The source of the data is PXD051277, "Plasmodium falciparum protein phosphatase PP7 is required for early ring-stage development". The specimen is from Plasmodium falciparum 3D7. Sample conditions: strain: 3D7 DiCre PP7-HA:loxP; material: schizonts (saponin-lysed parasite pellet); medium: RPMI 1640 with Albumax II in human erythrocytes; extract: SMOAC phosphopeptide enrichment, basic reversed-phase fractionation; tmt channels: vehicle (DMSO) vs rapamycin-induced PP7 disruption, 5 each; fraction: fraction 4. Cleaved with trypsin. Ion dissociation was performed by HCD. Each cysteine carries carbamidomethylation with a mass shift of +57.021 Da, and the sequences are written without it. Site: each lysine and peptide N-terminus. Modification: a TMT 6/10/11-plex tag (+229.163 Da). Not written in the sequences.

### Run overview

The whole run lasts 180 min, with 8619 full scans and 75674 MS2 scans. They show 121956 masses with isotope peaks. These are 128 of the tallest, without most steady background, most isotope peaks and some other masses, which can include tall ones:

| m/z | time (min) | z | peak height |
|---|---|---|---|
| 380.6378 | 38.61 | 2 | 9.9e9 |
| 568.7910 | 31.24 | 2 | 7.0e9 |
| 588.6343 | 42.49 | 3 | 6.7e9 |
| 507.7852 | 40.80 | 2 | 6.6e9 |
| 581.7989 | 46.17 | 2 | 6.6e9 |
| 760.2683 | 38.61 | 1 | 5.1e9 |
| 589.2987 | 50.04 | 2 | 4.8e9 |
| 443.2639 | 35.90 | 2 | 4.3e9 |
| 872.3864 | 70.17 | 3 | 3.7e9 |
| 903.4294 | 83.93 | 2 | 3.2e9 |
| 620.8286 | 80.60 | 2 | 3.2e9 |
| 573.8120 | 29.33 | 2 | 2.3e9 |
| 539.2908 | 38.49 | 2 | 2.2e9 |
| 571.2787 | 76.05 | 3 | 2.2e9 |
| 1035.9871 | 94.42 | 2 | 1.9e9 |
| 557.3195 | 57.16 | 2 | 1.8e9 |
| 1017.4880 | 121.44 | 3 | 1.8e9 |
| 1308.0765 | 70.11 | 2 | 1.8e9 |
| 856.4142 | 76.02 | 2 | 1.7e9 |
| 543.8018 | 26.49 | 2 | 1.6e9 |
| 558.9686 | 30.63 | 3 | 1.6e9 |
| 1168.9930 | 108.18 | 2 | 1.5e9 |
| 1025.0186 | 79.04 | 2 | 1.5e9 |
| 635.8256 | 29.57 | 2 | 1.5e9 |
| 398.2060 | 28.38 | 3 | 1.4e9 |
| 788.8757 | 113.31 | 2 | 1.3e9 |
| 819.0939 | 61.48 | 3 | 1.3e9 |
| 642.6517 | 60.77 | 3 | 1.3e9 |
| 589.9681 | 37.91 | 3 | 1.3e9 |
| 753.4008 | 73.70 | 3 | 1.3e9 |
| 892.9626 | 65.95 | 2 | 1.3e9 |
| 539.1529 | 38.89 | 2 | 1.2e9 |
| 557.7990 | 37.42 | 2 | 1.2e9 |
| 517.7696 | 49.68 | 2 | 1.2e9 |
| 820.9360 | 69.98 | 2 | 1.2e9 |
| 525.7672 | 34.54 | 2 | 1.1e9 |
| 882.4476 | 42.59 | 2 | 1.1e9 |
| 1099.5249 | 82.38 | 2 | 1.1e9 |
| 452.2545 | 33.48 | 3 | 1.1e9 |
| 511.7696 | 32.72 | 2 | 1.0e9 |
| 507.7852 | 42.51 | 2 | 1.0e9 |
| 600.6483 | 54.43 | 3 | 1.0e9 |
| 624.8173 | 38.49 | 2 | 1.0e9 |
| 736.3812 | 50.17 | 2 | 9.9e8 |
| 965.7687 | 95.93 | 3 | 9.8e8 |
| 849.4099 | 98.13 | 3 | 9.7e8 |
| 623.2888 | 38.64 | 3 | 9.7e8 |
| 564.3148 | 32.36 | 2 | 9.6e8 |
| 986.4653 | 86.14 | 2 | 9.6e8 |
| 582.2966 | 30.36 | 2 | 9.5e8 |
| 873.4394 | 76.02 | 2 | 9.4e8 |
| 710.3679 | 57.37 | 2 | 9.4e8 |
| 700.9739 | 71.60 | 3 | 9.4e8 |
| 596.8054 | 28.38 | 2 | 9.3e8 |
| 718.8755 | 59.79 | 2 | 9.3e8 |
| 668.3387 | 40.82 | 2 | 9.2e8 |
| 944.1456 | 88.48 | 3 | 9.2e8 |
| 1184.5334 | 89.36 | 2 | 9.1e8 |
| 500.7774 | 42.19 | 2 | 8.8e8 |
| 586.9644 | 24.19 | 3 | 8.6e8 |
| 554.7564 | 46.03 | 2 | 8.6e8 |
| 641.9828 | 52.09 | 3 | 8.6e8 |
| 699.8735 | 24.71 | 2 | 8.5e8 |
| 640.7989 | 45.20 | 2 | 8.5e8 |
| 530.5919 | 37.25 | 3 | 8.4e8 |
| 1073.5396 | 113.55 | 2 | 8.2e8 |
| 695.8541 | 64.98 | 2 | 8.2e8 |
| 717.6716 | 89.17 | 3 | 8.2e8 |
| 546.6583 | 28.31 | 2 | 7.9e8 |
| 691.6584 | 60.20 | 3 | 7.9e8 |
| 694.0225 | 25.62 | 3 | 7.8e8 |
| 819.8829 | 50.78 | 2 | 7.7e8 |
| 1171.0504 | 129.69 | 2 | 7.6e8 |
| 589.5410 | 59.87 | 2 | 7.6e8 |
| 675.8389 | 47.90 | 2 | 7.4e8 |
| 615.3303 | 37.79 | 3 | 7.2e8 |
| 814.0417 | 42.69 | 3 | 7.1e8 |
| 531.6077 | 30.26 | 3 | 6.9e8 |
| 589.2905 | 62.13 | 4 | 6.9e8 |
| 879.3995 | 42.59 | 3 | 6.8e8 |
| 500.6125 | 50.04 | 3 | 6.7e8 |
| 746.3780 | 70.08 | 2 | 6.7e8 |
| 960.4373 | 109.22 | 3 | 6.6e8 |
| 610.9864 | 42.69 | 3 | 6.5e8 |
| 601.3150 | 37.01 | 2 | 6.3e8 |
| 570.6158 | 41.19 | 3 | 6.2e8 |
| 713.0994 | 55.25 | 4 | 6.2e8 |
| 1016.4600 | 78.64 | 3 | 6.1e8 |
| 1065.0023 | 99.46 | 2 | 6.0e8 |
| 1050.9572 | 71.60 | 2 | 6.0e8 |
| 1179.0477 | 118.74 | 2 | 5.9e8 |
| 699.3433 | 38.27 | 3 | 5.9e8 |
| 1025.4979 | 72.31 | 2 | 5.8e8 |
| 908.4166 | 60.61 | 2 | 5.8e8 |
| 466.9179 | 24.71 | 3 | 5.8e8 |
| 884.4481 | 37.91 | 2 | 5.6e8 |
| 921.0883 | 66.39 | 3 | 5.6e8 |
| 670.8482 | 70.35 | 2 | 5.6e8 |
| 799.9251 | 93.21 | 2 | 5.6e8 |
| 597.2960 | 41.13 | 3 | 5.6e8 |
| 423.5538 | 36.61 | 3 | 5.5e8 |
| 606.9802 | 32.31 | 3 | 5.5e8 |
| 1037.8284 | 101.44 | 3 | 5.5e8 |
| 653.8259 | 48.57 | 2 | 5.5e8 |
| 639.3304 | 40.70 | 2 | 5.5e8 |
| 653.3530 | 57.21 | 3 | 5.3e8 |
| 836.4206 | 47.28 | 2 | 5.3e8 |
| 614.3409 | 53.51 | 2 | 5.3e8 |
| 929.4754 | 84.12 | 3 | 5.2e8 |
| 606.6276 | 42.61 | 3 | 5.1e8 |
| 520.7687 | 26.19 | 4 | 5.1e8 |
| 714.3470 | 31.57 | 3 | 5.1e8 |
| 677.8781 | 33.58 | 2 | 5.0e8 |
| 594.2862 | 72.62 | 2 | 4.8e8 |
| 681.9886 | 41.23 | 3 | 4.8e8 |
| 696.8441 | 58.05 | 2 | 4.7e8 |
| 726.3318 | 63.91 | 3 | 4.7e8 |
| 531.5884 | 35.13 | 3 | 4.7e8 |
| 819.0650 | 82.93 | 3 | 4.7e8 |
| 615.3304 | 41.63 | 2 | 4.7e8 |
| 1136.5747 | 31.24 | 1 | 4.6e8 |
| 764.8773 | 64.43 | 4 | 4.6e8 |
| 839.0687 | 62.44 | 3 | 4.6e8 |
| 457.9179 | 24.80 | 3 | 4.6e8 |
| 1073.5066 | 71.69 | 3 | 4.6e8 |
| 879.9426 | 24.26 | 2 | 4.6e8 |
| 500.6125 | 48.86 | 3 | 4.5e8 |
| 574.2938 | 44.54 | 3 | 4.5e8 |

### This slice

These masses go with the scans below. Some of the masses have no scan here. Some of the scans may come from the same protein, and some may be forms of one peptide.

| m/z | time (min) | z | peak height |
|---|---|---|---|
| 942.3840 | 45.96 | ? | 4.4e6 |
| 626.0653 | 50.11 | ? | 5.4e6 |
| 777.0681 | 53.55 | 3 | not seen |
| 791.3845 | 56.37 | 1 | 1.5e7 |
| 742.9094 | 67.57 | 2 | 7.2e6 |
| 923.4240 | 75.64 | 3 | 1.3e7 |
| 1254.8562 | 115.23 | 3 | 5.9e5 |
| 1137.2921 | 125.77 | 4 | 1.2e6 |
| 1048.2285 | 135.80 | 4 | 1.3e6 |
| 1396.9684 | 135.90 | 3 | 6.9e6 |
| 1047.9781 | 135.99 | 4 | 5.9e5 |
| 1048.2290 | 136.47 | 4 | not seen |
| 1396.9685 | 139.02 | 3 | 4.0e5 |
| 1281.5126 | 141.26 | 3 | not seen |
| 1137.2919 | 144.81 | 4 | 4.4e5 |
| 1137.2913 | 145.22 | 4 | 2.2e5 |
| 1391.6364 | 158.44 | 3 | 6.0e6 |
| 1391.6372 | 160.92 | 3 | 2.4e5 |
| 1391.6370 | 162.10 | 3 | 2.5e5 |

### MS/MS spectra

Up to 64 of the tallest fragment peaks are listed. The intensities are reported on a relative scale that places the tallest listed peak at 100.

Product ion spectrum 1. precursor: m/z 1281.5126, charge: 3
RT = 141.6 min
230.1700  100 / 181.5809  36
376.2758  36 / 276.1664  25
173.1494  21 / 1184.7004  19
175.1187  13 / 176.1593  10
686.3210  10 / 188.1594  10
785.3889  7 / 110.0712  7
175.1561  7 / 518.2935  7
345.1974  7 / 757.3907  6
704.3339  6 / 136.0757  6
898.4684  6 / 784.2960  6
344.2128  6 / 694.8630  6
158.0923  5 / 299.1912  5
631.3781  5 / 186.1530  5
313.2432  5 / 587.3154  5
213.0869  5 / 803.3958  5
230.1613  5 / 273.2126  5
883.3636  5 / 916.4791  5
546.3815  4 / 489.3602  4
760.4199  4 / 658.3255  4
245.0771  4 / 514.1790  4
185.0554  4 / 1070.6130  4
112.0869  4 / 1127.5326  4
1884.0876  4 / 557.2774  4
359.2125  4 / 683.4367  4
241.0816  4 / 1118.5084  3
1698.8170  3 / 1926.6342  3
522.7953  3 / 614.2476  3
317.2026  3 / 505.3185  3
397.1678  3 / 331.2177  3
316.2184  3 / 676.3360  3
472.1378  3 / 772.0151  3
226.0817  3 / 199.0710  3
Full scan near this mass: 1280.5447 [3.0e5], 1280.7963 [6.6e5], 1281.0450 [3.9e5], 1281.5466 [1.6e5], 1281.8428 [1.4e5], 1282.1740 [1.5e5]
What each peak is:
| m/z | ion |
|---|---|
| 175.1187 | y1 +R |
| 276.1664 | y2 +T |
| 518.2935 | y4 +LE |
| 631.3781 | y5 +L |
| 760.4199 | y6 +E |
| 522.7953 | y8^2 +QR |
| 587.3154 | y9^2 +E |
| 397.1678 | b1 +S[Phospho] |
| 784.2960 | b4 +EEE |
| 883.3636 | b5 +V |
| 158.0923 | y1-NH3 |
| 557.2774 | b3-H3PO4 |
| 686.3210 | b4-H3PO4 |
| 785.3889 | b5-H3PO4 |
| 898.4684 | b6-H3PO4 |
| 112.0869 | imm R-NH3 |
| 230.1700 | whole tag |
Sequence: S[Phospho]EEEVIANDS[Phospho]S[Phospho]NTNVDS[Phospho]DVDEQRELLETR (confidence 0.30) / S[Phospho]EEEVIANDS[Phospho]SNT[Phospho]NVDS[Phospho]DVDEQRELLETR (confidence 0.20) / S[Phospho]EEEVIANDS[Phospho]S[Phospho]NT[Phospho]NVDSDVDEQRELLETR (confidence 0.20) / S[Phospho]EEEVIANDSS[Phospho]NT[Phospho]NVDS[Phospho]DVDEQRELLETR (confidence 0.15)
Protein: Tetratricopeptide repeat protein, putative (PF3D7_1205600, Q8I5Y9)

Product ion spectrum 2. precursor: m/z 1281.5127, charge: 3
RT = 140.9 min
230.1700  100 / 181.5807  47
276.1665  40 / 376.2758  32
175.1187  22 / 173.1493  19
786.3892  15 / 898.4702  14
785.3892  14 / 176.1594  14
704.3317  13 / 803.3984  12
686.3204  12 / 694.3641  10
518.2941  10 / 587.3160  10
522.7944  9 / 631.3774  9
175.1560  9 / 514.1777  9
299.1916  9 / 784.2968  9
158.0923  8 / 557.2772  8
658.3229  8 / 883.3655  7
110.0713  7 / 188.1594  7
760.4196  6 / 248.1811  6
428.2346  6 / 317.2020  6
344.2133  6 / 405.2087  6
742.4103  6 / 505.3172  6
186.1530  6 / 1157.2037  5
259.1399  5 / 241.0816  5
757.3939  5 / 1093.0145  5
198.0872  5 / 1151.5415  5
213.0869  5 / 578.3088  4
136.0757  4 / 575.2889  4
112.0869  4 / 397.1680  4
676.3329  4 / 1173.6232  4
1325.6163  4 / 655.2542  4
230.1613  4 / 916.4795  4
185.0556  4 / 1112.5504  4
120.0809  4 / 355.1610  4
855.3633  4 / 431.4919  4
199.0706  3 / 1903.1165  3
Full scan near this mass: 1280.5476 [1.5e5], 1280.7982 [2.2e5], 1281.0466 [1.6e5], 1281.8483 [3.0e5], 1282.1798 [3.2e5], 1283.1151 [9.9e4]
What each peak is:
| m/z | ion |
|---|---|
| 175.1187 | y1 +R |
| 276.1665 | y2 +T |
| 405.2087 | y3 +E |
| 518.2941 | y4 +L |
| 631.3774 | y5 +L |
| 760.4196 | y6 +E |
| 522.7944 | y8^2 +QR |
| 1173.6232 | y9 +E |
| 587.3160 | y9^2 |
| 694.3641 | y11^2 +VD |
| 397.1680 | b1 +S[Phospho] |
| 655.2542 | b3 +EE |
| 784.2968 | b4 +E |
| 883.3655 | b5 +V |
| 158.0923 | y1-NH3 |
| 259.1399 | y2-NH3 |
| 742.4103 | y6-H2O |
| 578.3088 | y9-H2O^2 |
| 786.3892 | y13-H3PO4^2 |
| 428.2346 | b2-H3PO4 |
| 557.2772 | b3-H3PO4 |
| 686.3204 | b4-H3PO4 |
| 785.3892 | b5-H3PO4 |
| 898.4702 | b6-H3PO4 |
| 112.0869 | imm R-NH3 |
| 230.1700 | whole tag |
Sequence: S[Phospho]EEEVIANDS[Phospho]S[Phospho]NTNVDS[Phospho]DVDEQRELLETR (confidence 0.40) / S[Phospho]EEEVIANDS[Phospho]SNT[Phospho]NVDS[Phospho]DVDEQRELLETR (confidence 0.30) / S[Phospho]EEEVIANDSS[Phospho]NT[Phospho]NVDS[Phospho]DVDEQRELLETR (confidence 0.20)
Protein: Tetratricopeptide repeat protein, putative (PF3D7_1205600, Q8I5Y9)

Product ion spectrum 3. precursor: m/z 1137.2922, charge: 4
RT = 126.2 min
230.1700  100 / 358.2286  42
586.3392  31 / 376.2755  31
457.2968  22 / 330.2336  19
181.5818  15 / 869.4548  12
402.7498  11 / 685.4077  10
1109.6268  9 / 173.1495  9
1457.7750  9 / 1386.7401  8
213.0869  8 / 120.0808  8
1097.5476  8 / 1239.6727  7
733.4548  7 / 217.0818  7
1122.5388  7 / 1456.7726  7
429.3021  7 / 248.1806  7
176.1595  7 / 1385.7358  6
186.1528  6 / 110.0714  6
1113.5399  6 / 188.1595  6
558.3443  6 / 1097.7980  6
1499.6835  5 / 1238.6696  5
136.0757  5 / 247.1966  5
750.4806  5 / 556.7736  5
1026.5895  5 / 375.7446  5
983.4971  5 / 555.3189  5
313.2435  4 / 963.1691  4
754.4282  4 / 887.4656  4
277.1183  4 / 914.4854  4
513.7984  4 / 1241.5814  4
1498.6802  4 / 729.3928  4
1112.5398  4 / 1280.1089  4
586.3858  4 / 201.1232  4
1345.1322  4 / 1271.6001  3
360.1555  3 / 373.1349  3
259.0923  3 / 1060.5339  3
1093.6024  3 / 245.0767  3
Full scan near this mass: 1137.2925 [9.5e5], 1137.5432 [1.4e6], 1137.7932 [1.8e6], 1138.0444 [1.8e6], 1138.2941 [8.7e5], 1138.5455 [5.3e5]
What each peak is:
| m/z | ion |
|---|---|
| 376.2755 | y1 +K |
| 750.4806 | y4 +FAR |
| 375.7446 | y4^2 |
| 1026.5895 | y6 +FE |
| 513.7984 | y6^2 |
| 358.2286 | b1 +Q |
| 457.2968 | b2 +V |
| 586.3392 | b3 +E |
| 685.4077 | b4 +V |
| 586.3858 | y3-NH3 |
| 733.4548 | y4-NH3 |
| 1109.6268 | y7-CH4SO |
| 1238.6696 | y8-CH4SO |
| 1385.7358 | y9-CH4SO |
| 1456.7726 | y10-CH4SO |
| 754.4282 | b5-H3PO4 |
| 869.4548 | b6-H3PO4 |
| 983.4971 | b7-H3PO4 |
| 1112.5398 | b8-H3PO4 |
| 1241.5814 | b9-H3PO4 |
| 1498.6802 | b12-H3PO4 |
| 330.2336 | a1 |
| 429.3021 | a2 |
| 558.3443 | a3 |
| 201.1232 | VT internal |
| 217.0818 | TD internal |
| 245.0767 | DE internal |
| 259.0923 | EE internal |
| 277.1183 | FE internal |
| 373.1349 | NEE internal |
| 120.0808 | imm F |
| 230.1700 | whole tag |
| 1239.6727 | y8-CH4SO M+1 |
| 1386.7401 | y9-CH4SO M+1 |
| 1457.7750 | y10-CH4SO M+1 |
| 1499.6835 | b12-H3PO4 M+1 |
Sequence: QVEVS[Phospho]DNEEAADKEEEVTDEQLAFEM[Oxidation]FEFARK (confidence 0.90)
Protein: Tetratricopeptide repeat protein, putative (PF3D7_1205600, Q8I5Y9)

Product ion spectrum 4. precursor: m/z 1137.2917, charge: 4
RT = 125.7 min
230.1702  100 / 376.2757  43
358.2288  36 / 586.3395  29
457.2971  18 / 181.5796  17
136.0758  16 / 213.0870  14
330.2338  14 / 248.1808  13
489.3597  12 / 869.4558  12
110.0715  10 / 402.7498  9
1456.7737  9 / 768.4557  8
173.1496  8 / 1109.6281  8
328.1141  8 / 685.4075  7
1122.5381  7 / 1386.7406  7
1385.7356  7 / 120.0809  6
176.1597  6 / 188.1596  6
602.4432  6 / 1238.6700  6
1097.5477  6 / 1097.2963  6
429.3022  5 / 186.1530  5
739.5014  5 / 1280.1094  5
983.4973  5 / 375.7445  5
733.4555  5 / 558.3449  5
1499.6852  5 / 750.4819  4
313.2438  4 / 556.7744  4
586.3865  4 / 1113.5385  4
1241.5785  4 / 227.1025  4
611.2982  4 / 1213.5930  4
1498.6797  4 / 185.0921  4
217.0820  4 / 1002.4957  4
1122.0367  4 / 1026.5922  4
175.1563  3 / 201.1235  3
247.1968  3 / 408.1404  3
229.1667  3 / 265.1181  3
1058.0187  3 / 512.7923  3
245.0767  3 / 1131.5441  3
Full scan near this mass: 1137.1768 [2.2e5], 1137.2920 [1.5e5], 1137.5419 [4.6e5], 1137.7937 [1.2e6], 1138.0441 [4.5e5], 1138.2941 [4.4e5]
Same precursor as scan 3. Recurring here: that scan's b1, b2, b3, b4, y1, y4, y4^2 and y6.
What each peak is:
| m/z | ion |
|---|---|
| 376.2757 | y1 +K |
| 750.4819 | y4 +FAR |
| 375.7445 | y4^2 |
| 1026.5922 | y6 +FE |
| 358.2288 | b1 +Q |
| 457.2971 | b2 +V |
| 586.3395 | b3 +E |
| 685.4075 | b4 +V |
| 586.3865 | y3-NH3 |
| 733.4555 | y4-NH3 |
| 1109.6281 | y7-CH4SO |
| 1238.6700 | y8-CH4SO |
| 1385.7356 | y9-CH4SO |
| 1456.7737 | y10-CH4SO |
| 869.4558 | b6-H3PO4 |
| 983.4973 | b7-H3PO4 |
| 1241.5785 | b9-H3PO4 |
| 1498.6797 | b12-H3PO4 |
| 1122.0367 | b16-H3PO4^2 |
| 330.2338 | a1 |
| 429.3022 | a2 |
| 558.3449 | a3 |
| 120.0809 | imm F |
| 230.1702 | whole tag |
| 1122.5381 | b16-H3PO4^2 M+1 |
| 1386.7406 | y9-CH4SO M+1 |
| 1499.6852 | b12-H3PO4 M+1 |
Sequence: QVEVS[Phospho]DNEEAADKEEEVTDEQLAFEM[Oxidation]FEFARK (confidence 0.90)
Protein: Tetratricopeptide repeat protein, putative (PF3D7_1205600, Q8I5Y9)

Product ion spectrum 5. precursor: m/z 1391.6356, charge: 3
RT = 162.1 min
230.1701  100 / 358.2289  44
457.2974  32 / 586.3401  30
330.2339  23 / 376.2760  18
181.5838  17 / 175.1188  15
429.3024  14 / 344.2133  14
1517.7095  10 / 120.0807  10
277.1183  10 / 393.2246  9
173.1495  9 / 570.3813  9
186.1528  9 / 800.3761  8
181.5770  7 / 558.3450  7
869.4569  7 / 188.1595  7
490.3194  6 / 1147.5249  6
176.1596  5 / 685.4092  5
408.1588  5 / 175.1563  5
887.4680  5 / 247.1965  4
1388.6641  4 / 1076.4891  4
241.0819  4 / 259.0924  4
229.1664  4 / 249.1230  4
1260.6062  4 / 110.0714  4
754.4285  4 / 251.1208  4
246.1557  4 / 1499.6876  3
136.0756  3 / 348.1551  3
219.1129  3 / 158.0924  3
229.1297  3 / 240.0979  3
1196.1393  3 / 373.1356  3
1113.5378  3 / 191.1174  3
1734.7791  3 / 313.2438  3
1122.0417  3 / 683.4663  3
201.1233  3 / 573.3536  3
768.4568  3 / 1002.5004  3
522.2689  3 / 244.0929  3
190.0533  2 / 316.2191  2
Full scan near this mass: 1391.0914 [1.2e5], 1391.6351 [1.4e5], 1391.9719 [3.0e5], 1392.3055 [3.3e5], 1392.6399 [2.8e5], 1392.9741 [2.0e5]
Compared with scan 4, this peptide measures about 373.25 Da lighter. The peaks in common include that scan's b1, b2, b3 and b4.
What each peak is:
| m/z | ion |
|---|---|
| 175.1188 | y1 +R |
| 246.1557 | y2 +A |
| 393.2246 | y3 +F |
| 522.2689 | y4 +E |
| 800.3761 | y6 +MF |
| 1076.4891 | y8 +FE |
| 1147.5249 | y9 +A |
| 1260.6062 | y10 +L |
| 1388.6641 | y11 +Q |
| 1517.7095 | y12 +E |
| 358.2289 | b1 +Q |
| 457.2974 | b2 +V |
| 586.3401 | b3 +E |
| 685.4092 | b4 +V |
| 887.4680 | b6 +SD |
| 158.0924 | y1-NH3 |
| 229.1297 | y2-NH3 |
| 754.4285 | b5-H2O |
| 869.4569 | b6-H2O |
| 1122.0417 | b16-H2O^2 |
| 330.2339 | a1 |
| 429.3024 | a2 |
| 558.3450 | a3 |
| 191.1174 | AF-CO internal |
| 219.1129 | AF internal |
| 241.0819 | EE-H2O internal |
| 244.0929 | NE internal |
| 249.1230 | FE-CO internal |
| 259.0924 | EE internal |
| 277.1183 | FE internal |
| 348.1551 | AFE internal |
| 373.1356 | NEE internal |
| 408.1588 | FEM internal |
| 120.0807 | imm F |
| 230.1701 | whole tag |
Sequence: QVEVSDNEEAADKEEEVT[Phospho]DEQLAFEMFEFAR (confidence 0.65) / QVEVS[Phospho]DNEEAADKEEEVTDEQLAFEMFEFAR (confidence 0.30)
Protein: Tetratricopeptide repeat protein, putative (PF3D7_1205600, Q8I5Y9)

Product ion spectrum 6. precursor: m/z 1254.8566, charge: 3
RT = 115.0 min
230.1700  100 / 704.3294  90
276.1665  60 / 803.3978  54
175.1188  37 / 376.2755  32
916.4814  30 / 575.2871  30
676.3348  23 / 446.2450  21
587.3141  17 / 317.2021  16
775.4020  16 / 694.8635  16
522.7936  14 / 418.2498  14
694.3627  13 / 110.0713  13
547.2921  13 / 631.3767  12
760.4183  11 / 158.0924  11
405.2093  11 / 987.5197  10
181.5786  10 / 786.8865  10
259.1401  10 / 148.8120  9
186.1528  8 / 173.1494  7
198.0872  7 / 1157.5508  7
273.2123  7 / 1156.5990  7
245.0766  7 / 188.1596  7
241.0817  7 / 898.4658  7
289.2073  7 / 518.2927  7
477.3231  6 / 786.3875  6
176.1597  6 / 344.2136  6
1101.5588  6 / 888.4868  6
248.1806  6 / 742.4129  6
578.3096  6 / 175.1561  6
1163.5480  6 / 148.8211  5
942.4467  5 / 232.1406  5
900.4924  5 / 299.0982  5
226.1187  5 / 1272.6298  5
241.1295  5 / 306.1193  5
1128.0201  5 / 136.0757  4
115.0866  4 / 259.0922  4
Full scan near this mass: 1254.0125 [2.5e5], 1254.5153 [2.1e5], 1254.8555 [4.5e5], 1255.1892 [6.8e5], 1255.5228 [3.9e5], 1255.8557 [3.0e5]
What each peak is:
| m/z | ion |
|---|---|
| 175.1188 | y1 +R |
| 276.1665 | y2 +T |
| 405.2093 | y3 +E |
| 518.2927 | y4 +L |
| 631.3767 | y5 +L |
| 760.4183 | y6 +E |
| 522.7936 | y8^2 +QR |
| 587.3141 | y9^2 +E |
| 694.3627 | y11^2 +VD |
| 317.2021 | b1 +S |
| 446.2450 | b2 +E |
| 575.2871 | b3 +E |
| 704.3294 | b4 +E |
| 803.3978 | b5 +V |
| 916.4814 | b6 +I |
| 987.5197 | b7 +A |
| 1101.5588 | b8 +N |
| 158.0924 | y1-NH3 |
| 259.1401 | y2-NH3 |
| 742.4129 | y6-H2O |
| 1156.5990 | y9-NH3 |
| 578.3096 | y9-H2O^2 |
| 786.3875 | y13-H3PO4^2 |
| 898.4658 | b6-H2O |
| 289.2073 | a1 |
| 418.2498 | a2 |
| 547.2921 | a3 |
| 676.3348 | a4 |
| 775.4020 | a5 |
| 888.4868 | a6 |
| 241.0817 | EE-H2O internal |
| 245.0766 | DE internal |
| 259.0922 | EE internal |
| 230.1700 | whole tag |
| 694.8635 | y11^2 M+1 |
| 786.8865 | y13-H3PO4^2 M+1 |
Sequence: SEEEVIANDS[Phospho]S[Phospho]NTNVDS[Phospho]DVDEQRELLETR (confidence 0.45) / SEEEVIANDS[Phospho]SNT[Phospho]NVDS[Phospho]DVDEQRELLETR (confidence 0.30) / SEEEVIANDSS[Phospho]NT[Phospho]NVDS[Phospho]DVDEQRELLETR (confidence 0.20)
Protein: Tetratricopeptide repeat protein, putative (PF3D7_1205600, Q8I5Y9)

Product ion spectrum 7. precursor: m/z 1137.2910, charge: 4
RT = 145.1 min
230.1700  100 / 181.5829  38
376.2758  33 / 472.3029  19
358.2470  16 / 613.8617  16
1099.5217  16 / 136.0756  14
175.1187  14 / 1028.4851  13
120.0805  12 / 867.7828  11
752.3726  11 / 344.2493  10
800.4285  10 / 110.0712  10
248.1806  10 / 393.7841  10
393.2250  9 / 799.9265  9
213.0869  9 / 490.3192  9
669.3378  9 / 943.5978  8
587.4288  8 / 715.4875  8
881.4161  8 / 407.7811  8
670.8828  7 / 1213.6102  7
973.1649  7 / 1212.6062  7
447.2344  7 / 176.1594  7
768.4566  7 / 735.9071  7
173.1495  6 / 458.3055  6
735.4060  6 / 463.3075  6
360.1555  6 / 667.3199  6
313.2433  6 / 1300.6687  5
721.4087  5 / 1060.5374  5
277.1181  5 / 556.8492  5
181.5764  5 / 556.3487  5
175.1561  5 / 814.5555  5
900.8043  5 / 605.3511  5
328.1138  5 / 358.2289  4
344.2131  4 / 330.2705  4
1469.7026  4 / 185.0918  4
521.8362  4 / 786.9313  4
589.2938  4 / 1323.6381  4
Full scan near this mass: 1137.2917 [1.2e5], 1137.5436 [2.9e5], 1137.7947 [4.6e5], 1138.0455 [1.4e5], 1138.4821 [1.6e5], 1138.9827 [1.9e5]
What each peak is:
| m/z | ion |
|---|---|
| 175.1187 | y1 +R |
| 393.2250 | y3 +FA |
| 669.3378 | y5 +FE |
| 587.4288 | b1 +K |
| 715.4875 | b2 +Q |
| 358.2470 | b2^2 |
| 814.5555 | b3 +V |
| 407.7811 | b3^2 |
| 943.5978 | b4 +E |
| 472.3029 | b4^2 |
| 521.8362 | b5^2 +V |
| 752.3726 | y6-CH4SO |
| 881.4161 | y7-CH4SO |
| 1028.4851 | y8-CH4SO |
| 1099.5217 | y9-CH4SO |
| 1212.6062 | y10-CH4SO |
| 1469.7026 | y12-CH4SO |
| 556.3487 | b6-H3PO4^2 |
| 613.8617 | b7-H3PO4^2 |
| 670.8828 | b8-H3PO4^2 |
| 735.4060 | b9-H3PO4^2 |
| 799.9265 | b10-H3PO4^2 |
| 1300.6687 | b17-H3PO4^2 |
| 120.0805 | imm F |
| 230.1700 | whole tag |
| 556.8492 | b6-H3PO4^2 M+1 |
| 735.9071 | b9-H3PO4^2 M+1 |
| 800.4285 | b10-H3PO4^2 M+1 |
| 1213.6102 | y10-CH4SO M+1 |
Sequence: KQVEVS[Phospho]DNEEAADKEEEVTDEQLAFEM[Oxidation]FEFAR (confidence 0.90)
Protein: Tetratricopeptide repeat protein, putative (PF3D7_1205600, Q8I5Y9)

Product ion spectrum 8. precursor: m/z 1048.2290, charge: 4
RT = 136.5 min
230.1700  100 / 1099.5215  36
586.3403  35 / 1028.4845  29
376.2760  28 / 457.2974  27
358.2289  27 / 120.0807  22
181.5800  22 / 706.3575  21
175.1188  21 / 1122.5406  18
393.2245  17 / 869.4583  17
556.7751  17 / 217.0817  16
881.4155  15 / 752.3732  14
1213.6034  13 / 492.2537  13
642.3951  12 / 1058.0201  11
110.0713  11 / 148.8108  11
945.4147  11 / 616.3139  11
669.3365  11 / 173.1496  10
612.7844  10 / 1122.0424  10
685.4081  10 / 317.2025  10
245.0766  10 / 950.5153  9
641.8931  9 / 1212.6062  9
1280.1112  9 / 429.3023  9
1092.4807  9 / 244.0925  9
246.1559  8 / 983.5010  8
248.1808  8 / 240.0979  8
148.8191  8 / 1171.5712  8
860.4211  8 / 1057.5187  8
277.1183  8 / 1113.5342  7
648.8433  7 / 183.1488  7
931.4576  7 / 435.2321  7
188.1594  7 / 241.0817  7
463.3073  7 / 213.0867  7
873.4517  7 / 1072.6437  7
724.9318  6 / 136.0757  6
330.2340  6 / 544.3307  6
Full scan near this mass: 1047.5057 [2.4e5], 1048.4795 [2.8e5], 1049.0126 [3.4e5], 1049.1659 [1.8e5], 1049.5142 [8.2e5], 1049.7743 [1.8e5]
What each peak is:
| m/z | ion |
|---|---|
| 175.1188 | y1 +R |
| 246.1559 | y2 +A |
| 393.2245 | y3 +F |
| 669.3365 | y5 +FE |
| 945.4147 | y7 +EM[Oxidation] |
| 1092.4807 | y8 +F |
| 358.2289 | b1 +Q |
| 457.2974 | b2 +V |
| 586.3403 | b3 +E |
| 685.4081 | b4 +V |
| 752.3732 | y6-CH4SO |
| 881.4155 | y7-CH4SO |
| 1028.4845 | y8-CH4SO |
| 1099.5215 | y9-CH4SO |
| 1212.6062 | y10-CH4SO |
| 869.4583 | b6-H3PO4 |
| 983.5010 | b7-H3PO4 |
| 1057.5187 | b15-H3PO4^2 |
| 1122.0424 | b16-H3PO4^2 |
| 1171.5712 | b17-H3PO4^2 |
| 330.2340 | a1 |
| 429.3023 | a2 |
| 544.3307 | ADK internal |
| 120.0807 | imm F |
| 230.1700 | whole tag |
| 1058.0201 | b15-H3PO4^2 M+1 |
| 1122.5406 | b16-H3PO4^2 M+1 |
| 1213.6034 | y10-CH4SO M+1 |
Sequence: QVEVS[Phospho]DNEEAADKEEEVTDEQLAFEM[Oxidation]FEFAR selected as M+1 (confidence 0.98)
Protein: Tetratricopeptide repeat protein, putative (PF3D7_1205600, Q8I5Y9)

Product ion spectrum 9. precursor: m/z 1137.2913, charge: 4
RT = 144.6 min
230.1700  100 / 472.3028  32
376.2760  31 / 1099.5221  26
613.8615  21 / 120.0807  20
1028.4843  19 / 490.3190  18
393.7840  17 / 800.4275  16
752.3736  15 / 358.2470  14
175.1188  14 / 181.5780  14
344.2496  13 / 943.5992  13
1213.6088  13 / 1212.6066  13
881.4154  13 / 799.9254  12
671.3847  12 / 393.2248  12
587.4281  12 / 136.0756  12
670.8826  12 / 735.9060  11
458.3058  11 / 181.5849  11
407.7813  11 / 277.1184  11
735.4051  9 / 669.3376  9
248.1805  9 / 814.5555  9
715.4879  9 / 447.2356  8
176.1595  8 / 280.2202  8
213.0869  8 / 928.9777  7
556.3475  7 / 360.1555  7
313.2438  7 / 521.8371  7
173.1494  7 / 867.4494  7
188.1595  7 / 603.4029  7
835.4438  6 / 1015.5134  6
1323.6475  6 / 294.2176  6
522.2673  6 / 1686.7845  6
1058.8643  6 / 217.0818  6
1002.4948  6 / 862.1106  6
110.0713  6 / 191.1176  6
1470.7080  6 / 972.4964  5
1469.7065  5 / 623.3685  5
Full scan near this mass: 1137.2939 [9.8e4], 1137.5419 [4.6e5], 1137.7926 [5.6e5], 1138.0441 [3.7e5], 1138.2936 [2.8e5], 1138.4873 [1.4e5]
Same precursor as scan 7. Recurring here: that scan's b3, b3^2, b4, b4^2, b5^2, y1, y3 and y5.
What each peak is:
| m/z | ion |
|---|---|
| 175.1188 | y1 +R |
| 393.2248 | y3 +FA |
| 522.2673 | y4 +E |
| 669.3376 | y5 +F |
| 587.4281 | b1 +K |
| 294.2176 | b1^2 |
| 715.4879 | b2 +Q |
| 358.2470 | b2^2 |
| 814.5555 | b3 +V |
| 407.7813 | b3^2 |
| 943.5992 | b4 +E |
| 472.3028 | b4^2 |
| 521.8371 | b5^2 +V |
| 752.3736 | y6-CH4SO |
| 881.4154 | y7-CH4SO |
| 1028.4843 | y8-CH4SO |
| 1099.5221 | y9-CH4SO |
| 1212.6066 | y10-CH4SO |
| 1469.7065 | y12-CH4SO |
| 556.3475 | b6-H3PO4^2 |
| 613.8615 | b7-H3PO4^2 |
| 670.8826 | b8-H3PO4^2 |
| 735.4051 | b9-H3PO4^2 |
| 799.9254 | b10-H3PO4^2 |
| 835.4438 | b11-H3PO4^2 |
| 120.0807 | imm F |
| 230.1700 | whole tag |
| 671.3847 | b8-H3PO4^2 M+1 |
| 735.9060 | b9-H3PO4^2 M+1 |
| 800.4275 | b10-H3PO4^2 M+1 |
| 1213.6088 | y10-CH4SO M+1 |
| 1470.7080 | y12-CH4SO M+1 |
Sequence: KQVEVS[Phospho]DNEEAADKEEEVTDEQLAFEM[Oxidation]FEFAR (confidence 0.90)
Protein: Tetratricopeptide repeat protein, putative (PF3D7_1205600, Q8I5Y9)

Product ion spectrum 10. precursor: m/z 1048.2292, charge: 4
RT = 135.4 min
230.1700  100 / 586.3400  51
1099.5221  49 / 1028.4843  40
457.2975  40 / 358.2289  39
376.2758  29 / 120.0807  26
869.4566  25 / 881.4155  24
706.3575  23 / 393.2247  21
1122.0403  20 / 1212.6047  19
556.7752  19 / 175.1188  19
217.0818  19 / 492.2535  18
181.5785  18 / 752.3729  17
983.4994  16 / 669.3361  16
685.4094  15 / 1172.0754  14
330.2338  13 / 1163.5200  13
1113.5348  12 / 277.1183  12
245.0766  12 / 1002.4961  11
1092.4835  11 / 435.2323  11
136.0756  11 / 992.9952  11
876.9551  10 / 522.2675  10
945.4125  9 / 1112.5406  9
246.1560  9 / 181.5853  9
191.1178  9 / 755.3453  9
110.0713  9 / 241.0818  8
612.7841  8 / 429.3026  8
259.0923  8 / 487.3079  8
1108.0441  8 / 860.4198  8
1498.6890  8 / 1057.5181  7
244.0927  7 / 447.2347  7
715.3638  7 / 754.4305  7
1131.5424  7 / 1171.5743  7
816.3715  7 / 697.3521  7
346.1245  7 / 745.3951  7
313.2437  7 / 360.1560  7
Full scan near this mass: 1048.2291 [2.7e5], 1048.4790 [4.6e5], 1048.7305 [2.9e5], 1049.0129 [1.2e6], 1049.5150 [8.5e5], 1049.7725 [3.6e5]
What each peak is:
| m/z | ion |
|---|---|
| 175.1188 | y1 +R |
| 246.1560 | y2 +A |
| 393.2247 | y3 +F |
| 522.2675 | y4 +E |
| 669.3361 | y5 +F |
| 816.3715 | y6 +M[Oxidation] |
| 945.4125 | y7 +E |
| 1092.4835 | y8 +F |
| 1163.5200 | y9 +A |
| 358.2289 | b1 +Q |
| 457.2975 | b2 +V |
| 586.3400 | b3 +E |
| 685.4094 | b4 +V |
| 752.3729 | y6-CH4SO |
| 881.4155 | y7-CH4SO |
| 1028.4843 | y8-CH4SO |
| 1099.5221 | y9-CH4SO |
| 1212.6047 | y10-CH4SO |
| 754.4305 | b5-H3PO4 |
| 869.4566 | b6-H3PO4 |
| 983.4994 | b7-H3PO4 |
| 1112.5406 | b8-H3PO4 |
| 1498.6890 | b12-H3PO4 |
| 992.9952 | b14-H3PO4^2 |
| 1057.5181 | b15-H3PO4^2 |
| 1122.0403 | b16-H3PO4^2 |
| 1171.5743 | b17-H3PO4^2 |
| 330.2338 | a1 |
| 429.3026 | a2 |
| 217.0818 | TD internal |
| 241.0818 | EE-H2O internal |
| 244.0927 | NE internal |
| 245.0766 | DE internal |
| 259.0923 | EE internal |
| 277.1183 | FE internal |
| 346.1245 | TDE internal |
| 487.3079 | KE internal |
| 745.3951 | KEEE internal |
| 120.0807 | imm F |
| 230.1700 | whole tag |
| 1113.5348 | b8-H3PO4 M+1 |
| 1172.0754 | b17-H3PO4^2 M+1 |
Sequence: QVEVS[Phospho]DNEEAADKEEEVTDEQLAFEM[Oxidation]FEFAR selected as M+1 (confidence 0.99)
Protein: Tetratricopeptide repeat protein, putative (PF3D7_1205600, Q8I5Y9)

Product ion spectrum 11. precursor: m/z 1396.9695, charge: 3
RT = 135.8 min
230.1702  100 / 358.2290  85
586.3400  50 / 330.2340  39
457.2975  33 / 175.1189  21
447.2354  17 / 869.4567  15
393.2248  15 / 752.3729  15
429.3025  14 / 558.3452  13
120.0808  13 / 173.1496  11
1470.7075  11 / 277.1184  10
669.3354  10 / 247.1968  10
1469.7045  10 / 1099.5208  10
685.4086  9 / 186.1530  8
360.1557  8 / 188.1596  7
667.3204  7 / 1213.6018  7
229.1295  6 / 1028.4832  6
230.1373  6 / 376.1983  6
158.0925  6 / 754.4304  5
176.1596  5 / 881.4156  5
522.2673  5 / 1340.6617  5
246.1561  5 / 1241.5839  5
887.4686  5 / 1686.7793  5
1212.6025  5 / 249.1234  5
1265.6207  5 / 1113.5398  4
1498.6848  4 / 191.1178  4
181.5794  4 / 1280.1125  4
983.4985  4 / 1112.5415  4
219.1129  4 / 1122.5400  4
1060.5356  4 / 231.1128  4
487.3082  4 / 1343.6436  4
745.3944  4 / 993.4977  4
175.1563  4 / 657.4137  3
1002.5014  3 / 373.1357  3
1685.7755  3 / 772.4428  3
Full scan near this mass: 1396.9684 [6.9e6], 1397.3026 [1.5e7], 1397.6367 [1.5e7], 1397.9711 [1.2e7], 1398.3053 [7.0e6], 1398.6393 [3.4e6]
Against scan 7, this peptide measures about 357.25 Da lighter. Shared peaks include that scan's y1, y3 and y5. Shifted by that mass: that scan's b3 to 457.2975 (b2 here), b4 to 586.3400 (b3 here).
What each peak is:
| m/z | ion |
|---|---|
| 175.1189 | y1 +R |
| 246.1561 | y2 +A |
| 393.2248 | y3 +F |
| 522.2673 | y4 +E |
| 669.3354 | y5 +F |
| 358.2290 | b1 +Q |
| 457.2975 | b2 +V |
| 586.3400 | b3 +E |
| 685.4086 | b4 +V |
| 158.0925 | y1-NH3 |
| 229.1295 | y2-NH3 |
| 376.1983 | y3-NH3 |
| 752.3729 | y6-CH4SO |
| 881.4156 | y7-CH4SO |
| 1028.4832 | y8-CH4SO |
| 1099.5208 | y9-CH4SO |
| 1212.6025 | y10-CH4SO |
| 1340.6617 | y11-CH4SO |
| 1469.7045 | y12-CH4SO |
| 1685.7755 | y14-CH4SO |
| 754.4304 | b5-H3PO4 |
| 869.4567 | b6-H3PO4 |
| 983.4985 | b7-H3PO4 |
| 1112.5415 | b8-H3PO4 |
| 1241.5839 | b9-H3PO4 |
| 1498.6848 | b12-H3PO4 |
| 330.2340 | a1 |
| 429.3025 | a2 |
| 558.3452 | a3 |
| 657.4137 | a4 |
| 191.1178 | AF-CO internal |
| 219.1129 | AF internal |
| 249.1234 | FE-CO internal |
| 277.1184 | FE internal |
| 373.1357 | NEE internal |
| 487.3082 | KE internal |
| 745.3944 | KEEE internal |
| 120.0808 | imm F |
| 230.1702 | whole tag |
| 1113.5398 | b8-H3PO4 M+1 |
| 1213.6018 | y10-CH4SO M+1 |
| 1470.7075 | y12-CH4SO M+1 |
| 1686.7793 | y14-CH4SO M+1 |
Sequence: QVEVS[Phospho]DNEEAADKEEEVTDEQLAFEM[Oxidation]FEFAR (confidence 0.90) / QVEVSDNEEAADKEEEVT[Phospho]DEQLAFEM[Oxidation]FEFAR (confidence 0.05)
Protein: Tetratricopeptide repeat protein, putative (PF3D7_1205600, Q8I5Y9)

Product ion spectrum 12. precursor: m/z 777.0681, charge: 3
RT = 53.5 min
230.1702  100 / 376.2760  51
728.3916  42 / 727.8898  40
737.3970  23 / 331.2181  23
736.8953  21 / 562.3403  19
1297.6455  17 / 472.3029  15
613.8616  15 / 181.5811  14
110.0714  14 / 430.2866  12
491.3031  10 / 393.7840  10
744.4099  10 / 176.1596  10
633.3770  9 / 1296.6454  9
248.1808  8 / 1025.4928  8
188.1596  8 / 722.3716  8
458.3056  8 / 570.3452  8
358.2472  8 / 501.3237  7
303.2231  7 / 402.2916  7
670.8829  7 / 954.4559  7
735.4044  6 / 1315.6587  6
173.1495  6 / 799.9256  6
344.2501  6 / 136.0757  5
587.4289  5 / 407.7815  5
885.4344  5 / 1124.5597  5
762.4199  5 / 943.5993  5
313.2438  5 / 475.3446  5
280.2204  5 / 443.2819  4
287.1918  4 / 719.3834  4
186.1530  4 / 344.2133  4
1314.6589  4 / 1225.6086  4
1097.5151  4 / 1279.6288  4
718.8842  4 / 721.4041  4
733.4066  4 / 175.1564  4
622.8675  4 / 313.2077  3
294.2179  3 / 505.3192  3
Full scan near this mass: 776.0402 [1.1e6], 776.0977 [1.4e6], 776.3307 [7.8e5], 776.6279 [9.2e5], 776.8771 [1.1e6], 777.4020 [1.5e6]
Relative to scan 7, the neutral mass is about 2216.95 Da lighter. The peaks in common include that scan's b1, b2^2, b3^2, b4 and b4^2.
What each peak is:
| m/z | ion |
|---|---|
| 376.2760 | y1 +K |
| 491.3031 | y2 +D |
| 562.3403 | y3 +A |
| 633.3770 | y4 +A |
| 762.4199 | y5 +E |
| 587.4289 | b1 +K |
| 294.2179 | b1^2 |
| 358.2472 | b2^2 +Q |
| 407.7815 | b3^2 +V |
| 943.5993 | b4 +E |
| 472.3029 | b4^2 |
| 613.8616 | b7-H3PO4^2 |
| 670.8829 | b8-H3PO4^2 |
| 735.4044 | b9-H3PO4^2 |
| 799.9256 | b10-H3PO4^2 |
| 744.4099 | parent-H3PO4^3 |
| 230.1702 | whole tag |
Sequence: KQVEVS[Phospho]DNEEAADK (confidence 0.99)
Protein: Tetratricopeptide repeat protein, putative (PF3D7_1205600, Q8I5Y9)

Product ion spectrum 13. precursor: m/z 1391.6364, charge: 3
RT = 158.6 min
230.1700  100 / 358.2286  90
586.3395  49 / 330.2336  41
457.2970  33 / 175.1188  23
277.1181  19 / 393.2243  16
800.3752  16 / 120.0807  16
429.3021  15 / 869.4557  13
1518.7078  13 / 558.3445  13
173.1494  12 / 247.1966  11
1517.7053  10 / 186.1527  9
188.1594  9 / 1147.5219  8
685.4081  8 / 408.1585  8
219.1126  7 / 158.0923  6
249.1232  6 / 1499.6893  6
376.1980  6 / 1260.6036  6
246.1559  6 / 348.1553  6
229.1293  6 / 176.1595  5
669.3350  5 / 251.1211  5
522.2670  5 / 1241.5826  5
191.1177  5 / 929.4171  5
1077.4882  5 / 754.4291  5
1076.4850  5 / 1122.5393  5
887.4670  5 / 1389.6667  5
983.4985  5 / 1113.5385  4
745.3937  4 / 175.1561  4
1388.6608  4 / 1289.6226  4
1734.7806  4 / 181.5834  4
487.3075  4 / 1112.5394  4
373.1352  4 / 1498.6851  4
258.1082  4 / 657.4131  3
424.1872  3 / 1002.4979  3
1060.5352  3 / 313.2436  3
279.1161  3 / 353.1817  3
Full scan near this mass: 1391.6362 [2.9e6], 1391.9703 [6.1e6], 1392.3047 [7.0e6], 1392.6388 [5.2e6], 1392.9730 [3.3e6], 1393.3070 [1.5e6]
Against scan 11, this peptide measures about 16.00 Da lighter. Recurring here: scan 11's b2, b3, b4, y1, y2, y3, y4 and y5.
What each peak is:
| m/z | ion |
|---|---|
| 175.1188 | y1 +R |
| 246.1559 | y2 +A |
| 393.2243 | y3 +F |
| 522.2670 | y4 +E |
| 669.3350 | y5 +F |
| 800.3752 | y6 +M |
| 929.4171 | y7 +E |
| 1076.4850 | y8 +F |
| 1147.5219 | y9 +A |
| 1260.6036 | y10 +L |
| 1388.6608 | y11 +Q |
| 1517.7053 | y12 +E |
| 358.2286 | b1 +Q |
| 457.2970 | b2 +V |
| 586.3395 | b3 +E |
| 685.4081 | b4 +V |
| 158.0923 | y1-NH3 |
| 229.1293 | y2-NH3 |
| 376.1980 | y3-NH3 |
| 1499.6893 | y12-H2O |
| 754.4291 | b5-H3PO4 |
| 869.4557 | b6-H3PO4 |
| 983.4985 | b7-H3PO4 |
| 1112.5394 | b8-H3PO4 |
| 1241.5826 | b9-H3PO4 |
| 1498.6851 | b12-H3PO4 |
| 330.2336 | a1 |
| 429.3021 | a2 |
| 558.3445 | a3 |
| 657.4131 | a4 |
| 191.1177 | AF-CO internal |
| 219.1126 | AF internal |
| 249.1232 | FE-CO internal |
| 251.1211 | MF-CO internal |
| 258.1082 | EQ internal |
| 277.1181 | FE internal |
| 279.1161 | MF internal |
| 348.1553 | AFE internal |
| 373.1352 | NEE internal |
| 408.1585 | FEM internal |
| 424.1872 | FEF internal |
| 487.3075 | KE internal |
| 745.3937 | KEEE internal |
| 120.0807 | imm F |
| 230.1700 | whole tag |
| 1077.4882 | y8 M+1 |
| 1113.5385 | b8-H3PO4 M+1 |
| 1389.6667 | y11 M+1 |
| 1518.7078 | y12 M+1 |
Sequence: QVEVS[Phospho]DNEEAADKEEEVTDEQLAFEMFEFAR (confidence 0.98)
Protein: Tetratricopeptide repeat protein, putative (PF3D7_1205600, Q8I5Y9)

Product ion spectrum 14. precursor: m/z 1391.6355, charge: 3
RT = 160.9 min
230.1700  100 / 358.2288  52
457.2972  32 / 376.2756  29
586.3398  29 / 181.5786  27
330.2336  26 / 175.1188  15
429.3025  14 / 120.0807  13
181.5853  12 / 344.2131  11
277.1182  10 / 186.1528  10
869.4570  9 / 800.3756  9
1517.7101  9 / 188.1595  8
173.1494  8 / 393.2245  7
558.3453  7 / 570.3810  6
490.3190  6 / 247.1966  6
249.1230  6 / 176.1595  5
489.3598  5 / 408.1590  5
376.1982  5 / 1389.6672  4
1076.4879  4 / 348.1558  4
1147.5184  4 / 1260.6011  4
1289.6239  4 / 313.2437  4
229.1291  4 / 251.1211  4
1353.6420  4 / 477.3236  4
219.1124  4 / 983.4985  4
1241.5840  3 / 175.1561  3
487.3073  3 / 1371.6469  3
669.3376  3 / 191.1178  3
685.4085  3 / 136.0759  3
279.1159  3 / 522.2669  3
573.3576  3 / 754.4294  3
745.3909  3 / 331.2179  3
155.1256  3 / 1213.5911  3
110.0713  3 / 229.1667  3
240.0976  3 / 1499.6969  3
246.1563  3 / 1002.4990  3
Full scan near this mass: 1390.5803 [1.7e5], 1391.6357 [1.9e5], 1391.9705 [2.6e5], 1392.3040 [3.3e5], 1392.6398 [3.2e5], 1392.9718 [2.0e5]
Same precursor as scan 13, but 2 min later. Shared peaks include scan 13's y3, y4, y5, y6, y8, y9, y10 and y12.
What each peak is:
| m/z | ion |
|---|---|
| 175.1188 | y1 +R |
| 246.1563 | y2 +A |
| 393.2245 | y3 +F |
| 522.2669 | y4 +E |
| 669.3376 | y5 +F |
| 800.3756 | y6 +M |
| 1076.4879 | y8 +FE |
| 1147.5184 | y9 +A |
| 1260.6011 | y10 +L |
| 1517.7101 | y12 +EQ |
| 358.2288 | b1 +Q |
| 457.2972 | b2 +V |
| 586.3398 | b3 +E |
| 685.4085 | b4 +V |
| 229.1291 | y2-NH3 |
| 376.1982 | y3-NH3 |
| 1371.6469 | y11-NH3 |
| 1499.6969 | y12-H2O |
| 754.4294 | b5-H3PO4 |
| 869.4570 | b6-H3PO4 |
| 983.4985 | b7-H3PO4 |
| 1241.5840 | b9-H3PO4 |
| 330.2336 | a1 |
| 429.3025 | a2 |
| 558.3453 | a3 |
| 191.1178 | AF-CO internal |
| 219.1124 | AF internal |
| 249.1230 | FE-CO internal |
| 251.1211 | MF-CO internal |
| 277.1182 | FE internal |
| 279.1159 | MF internal |
| 348.1558 | AFE internal |
| 408.1590 | FEM internal |
| 487.3073 | KE internal |
| 745.3909 | KEEE internal |
| 120.0807 | imm F |
| 230.1700 | whole tag |
Sequence: QVEVS[Phospho]DNEEAADKEEEVTDEQLAFEMFEFAR (confidence 0.98)
Protein: Tetratricopeptide repeat protein, putative (PF3D7_1205600, Q8I5Y9)

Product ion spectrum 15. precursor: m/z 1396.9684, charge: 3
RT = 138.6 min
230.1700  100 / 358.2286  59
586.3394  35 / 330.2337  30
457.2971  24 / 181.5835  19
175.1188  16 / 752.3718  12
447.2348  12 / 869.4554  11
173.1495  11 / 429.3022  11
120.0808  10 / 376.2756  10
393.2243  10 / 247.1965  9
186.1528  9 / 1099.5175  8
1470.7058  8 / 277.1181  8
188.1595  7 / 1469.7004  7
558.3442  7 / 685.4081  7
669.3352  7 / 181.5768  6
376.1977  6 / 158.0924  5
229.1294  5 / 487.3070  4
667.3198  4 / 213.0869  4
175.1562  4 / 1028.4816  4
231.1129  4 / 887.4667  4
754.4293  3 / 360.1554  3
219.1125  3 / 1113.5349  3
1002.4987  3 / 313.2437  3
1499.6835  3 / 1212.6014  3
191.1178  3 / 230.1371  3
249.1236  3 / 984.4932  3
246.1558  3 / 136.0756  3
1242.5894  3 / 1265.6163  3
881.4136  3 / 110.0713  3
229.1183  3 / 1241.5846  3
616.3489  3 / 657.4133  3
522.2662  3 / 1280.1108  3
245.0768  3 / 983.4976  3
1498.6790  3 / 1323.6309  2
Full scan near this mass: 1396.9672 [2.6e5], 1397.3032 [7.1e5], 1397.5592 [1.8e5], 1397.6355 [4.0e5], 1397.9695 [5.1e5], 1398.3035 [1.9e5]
Same precursor as scan 11, but 3 min later. Shared peaks include that scan's b2, b3, b4, y1, y2, y3, y4 and y5.
What each peak is:
| m/z | ion |
|---|---|
| 175.1188 | y1 +R |
| 246.1558 | y2 +A |
| 393.2243 | y3 +F |
| 522.2662 | y4 +E |
| 669.3352 | y5 +F |
| 358.2286 | b1 +Q |
| 457.2971 | b2 +V |
| 586.3394 | b3 +E |
| 685.4081 | b4 +V |
| 158.0924 | y1-NH3 |
| 229.1294 | y2-NH3 |
| 376.1977 | y3-NH3 |
| 752.3718 | y6-CH4SO |
| 881.4136 | y7-CH4SO |
| 1028.4816 | y8-CH4SO |
| 1099.5175 | y9-CH4SO |
| 1212.6014 | y10-CH4SO |
| 1469.7004 | y12-CH4SO |
| 754.4293 | b5-H3PO4 |
| 869.4554 | b6-H3PO4 |
| 983.4976 | b7-H3PO4 |
| 1241.5846 | b9-H3PO4 |
| 1498.6790 | b12-H3PO4 |
| 330.2337 | a1 |
| 429.3022 | a2 |
| 558.3442 | a3 |
| 657.4133 | a4 |
| 191.1178 | AF-CO internal |
| 219.1125 | AF internal |
| 229.1183 | VE internal |
| 245.0768 | DE internal |
| 249.1236 | FE-CO internal |
| 277.1181 | FE internal |
| 487.3070 | KE internal |
| 616.3489 | KEE internal |
| 120.0808 | imm F |
| 230.1700 | whole tag |
| 984.4932 | b7-H3PO4 M+1 |
| 1242.5894 | b9-H3PO4 M+1 |
| 1470.7058 | y12-CH4SO M+1 |
| 1499.6835 | b12-H3PO4 M+1 |
Sequence: QVEVS[Phospho]DNEEAADKEEEVTDEQLAFEM[Oxidation]FEFAR (confidence 0.50) / QVEVSDNEEAADKEEEVT[Phospho]DEQLAFEM[Oxidation]FEFAR (confidence 0.35)
Protein: Tetratricopeptide repeat protein, putative (PF3D7_1205600, Q8I5Y9)

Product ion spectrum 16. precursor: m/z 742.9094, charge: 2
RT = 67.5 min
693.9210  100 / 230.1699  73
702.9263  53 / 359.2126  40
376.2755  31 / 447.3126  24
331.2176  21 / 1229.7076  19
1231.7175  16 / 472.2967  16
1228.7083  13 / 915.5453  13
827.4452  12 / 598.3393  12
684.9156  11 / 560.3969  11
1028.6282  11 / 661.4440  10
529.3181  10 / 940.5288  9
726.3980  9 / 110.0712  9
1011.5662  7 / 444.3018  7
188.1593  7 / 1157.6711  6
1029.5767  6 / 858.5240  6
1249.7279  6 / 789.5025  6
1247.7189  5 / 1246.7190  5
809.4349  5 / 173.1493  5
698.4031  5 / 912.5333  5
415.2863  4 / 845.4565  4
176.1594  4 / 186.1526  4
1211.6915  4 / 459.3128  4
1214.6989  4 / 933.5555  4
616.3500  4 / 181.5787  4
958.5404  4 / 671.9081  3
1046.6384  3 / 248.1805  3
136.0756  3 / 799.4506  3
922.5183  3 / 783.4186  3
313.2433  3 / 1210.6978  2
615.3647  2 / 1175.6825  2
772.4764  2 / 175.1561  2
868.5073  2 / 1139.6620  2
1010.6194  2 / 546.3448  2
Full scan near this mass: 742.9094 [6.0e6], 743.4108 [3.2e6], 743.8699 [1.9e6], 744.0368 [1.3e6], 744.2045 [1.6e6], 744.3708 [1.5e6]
What each peak is:
| m/z | ion |
|---|---|
| 376.2755 | y1 +K |
| 447.3126 | y2 +A |
| 560.3969 | y3 +I |
| 661.4440 | y4 +T |
| 789.5025 | y5 +Q |
| 359.2126 | b1 +E |
| 472.2967 | b2 +L |
| 529.3181 | b3 +G |
| 772.4764 | y5-NH3 |
| 858.5240 | y6-H3PO4 |
| 915.5453 | y7-H3PO4 |
| 1028.6282 | y8-H3PO4 |
| 598.3393 | b4-H3PO4 |
| 726.3980 | b5-H3PO4 |
| 827.4452 | b6-H3PO4 |
| 940.5288 | b7-H3PO4 |
| 1011.5662 | b8-H3PO4 |
| 331.2176 | a1 |
| 444.3018 | a2 |
| 693.9210 | parent-H3PO4^2 |
| 230.1699 | whole tag |
Sequence: ELGS[Phospho]QTIAK (confidence 0.99)
Protein: Tetratricopeptide repeat protein, putative (PF3D7_1205600, Q8I5Y9)

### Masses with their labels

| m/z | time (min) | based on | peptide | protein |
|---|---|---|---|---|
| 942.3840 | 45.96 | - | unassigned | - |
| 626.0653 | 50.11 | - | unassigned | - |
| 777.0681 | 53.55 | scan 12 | KQVEVS[Phospho]DNEEAADK | Tetratricopeptide repeat protein, putative (Q8I5Y9) |
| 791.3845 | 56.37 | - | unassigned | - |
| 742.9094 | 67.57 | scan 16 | ELGS[Phospho]QTIAK | Tetratricopeptide repeat protein, putative (Q8I5Y9) |
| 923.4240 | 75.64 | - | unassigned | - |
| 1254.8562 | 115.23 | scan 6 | SEEEVIANDS[Phospho]S[Phospho]NTNVDS[Phospho]DVDEQRELLETR (site uncertain) | Tetratricopeptide repeat protein, putative (Q8I5Y9) |
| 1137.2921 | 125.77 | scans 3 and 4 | QVEVS[Phospho]DNEEAADKEEEVTDEQLAFEM[Oxidation]FEFARK | Tetratricopeptide repeat protein, putative (Q8I5Y9) |
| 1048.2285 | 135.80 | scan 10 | QVEVS[Phospho]DNEEAADKEEEVTDEQLAFEM[Oxidation]FEFAR selected as M+1 | Tetratricopeptide repeat protein, putative (Q8I5Y9) |
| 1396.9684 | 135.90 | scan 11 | QVEVS[Phospho]DNEEAADKEEEVTDEQLAFEM[Oxidation]FEFAR (site uncertain) | Tetratricopeptide repeat protein, putative (Q8I5Y9) |
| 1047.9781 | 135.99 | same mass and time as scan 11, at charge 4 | QVEVS[Phospho]DNEEAADKEEEVTDEQLAFEM[Oxidation]FEFAR (site uncertain) | Tetratricopeptide repeat protein, putative (Q8I5Y9) |
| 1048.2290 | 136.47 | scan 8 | QVEVS[Phospho]DNEEAADKEEEVTDEQLAFEM[Oxidation]FEFAR selected as M+1 | Tetratricopeptide repeat protein, putative (Q8I5Y9) |
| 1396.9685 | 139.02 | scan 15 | QVEVS[Phospho]DNEEAADKEEEVTDEQLAFEM[Oxidation]FEFAR (site uncertain) | Tetratricopeptide repeat protein, putative (Q8I5Y9) |
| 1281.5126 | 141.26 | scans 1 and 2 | S[Phospho]EEEVIANDS[Phospho]S[Phospho]NTNVDS[Phospho]DVDEQRELLETR (site uncertain) | Tetratricopeptide repeat protein, putative (Q8I5Y9) |
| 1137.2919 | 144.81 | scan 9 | KQVEVS[Phospho]DNEEAADKEEEVTDEQLAFEM[Oxidation]FEFAR | Tetratricopeptide repeat protein, putative (Q8I5Y9) |
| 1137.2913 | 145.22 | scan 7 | KQVEVS[Phospho]DNEEAADKEEEVTDEQLAFEM[Oxidation]FEFAR | Tetratricopeptide repeat protein, putative (Q8I5Y9) |
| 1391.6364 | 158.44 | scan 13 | QVEVS[Phospho]DNEEAADKEEEVTDEQLAFEMFEFAR | Tetratricopeptide repeat protein, putative (Q8I5Y9) |
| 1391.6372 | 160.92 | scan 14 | QVEVS[Phospho]DNEEAADKEEEVTDEQLAFEMFEFAR | Tetratricopeptide repeat protein, putative (Q8I5Y9) |
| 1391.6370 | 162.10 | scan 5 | QVEVSDNEEAADKEEEVT[Phospho]DEQLAFEMFEFAR (site uncertain) | Tetratricopeptide repeat protein, putative (Q8I5Y9) |

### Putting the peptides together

- Scans 1, 2, 3, 4, 5, 6, 7, 8, 9, 10, 11, 12, 13, 14, 15 and 16: 6 peptides of Tetratricopeptide repeat protein, putative (PF3D7_1205600, Q8I5Y9). These scans cover residues 2-30, 106-138 and 276-284 of its 333 residues.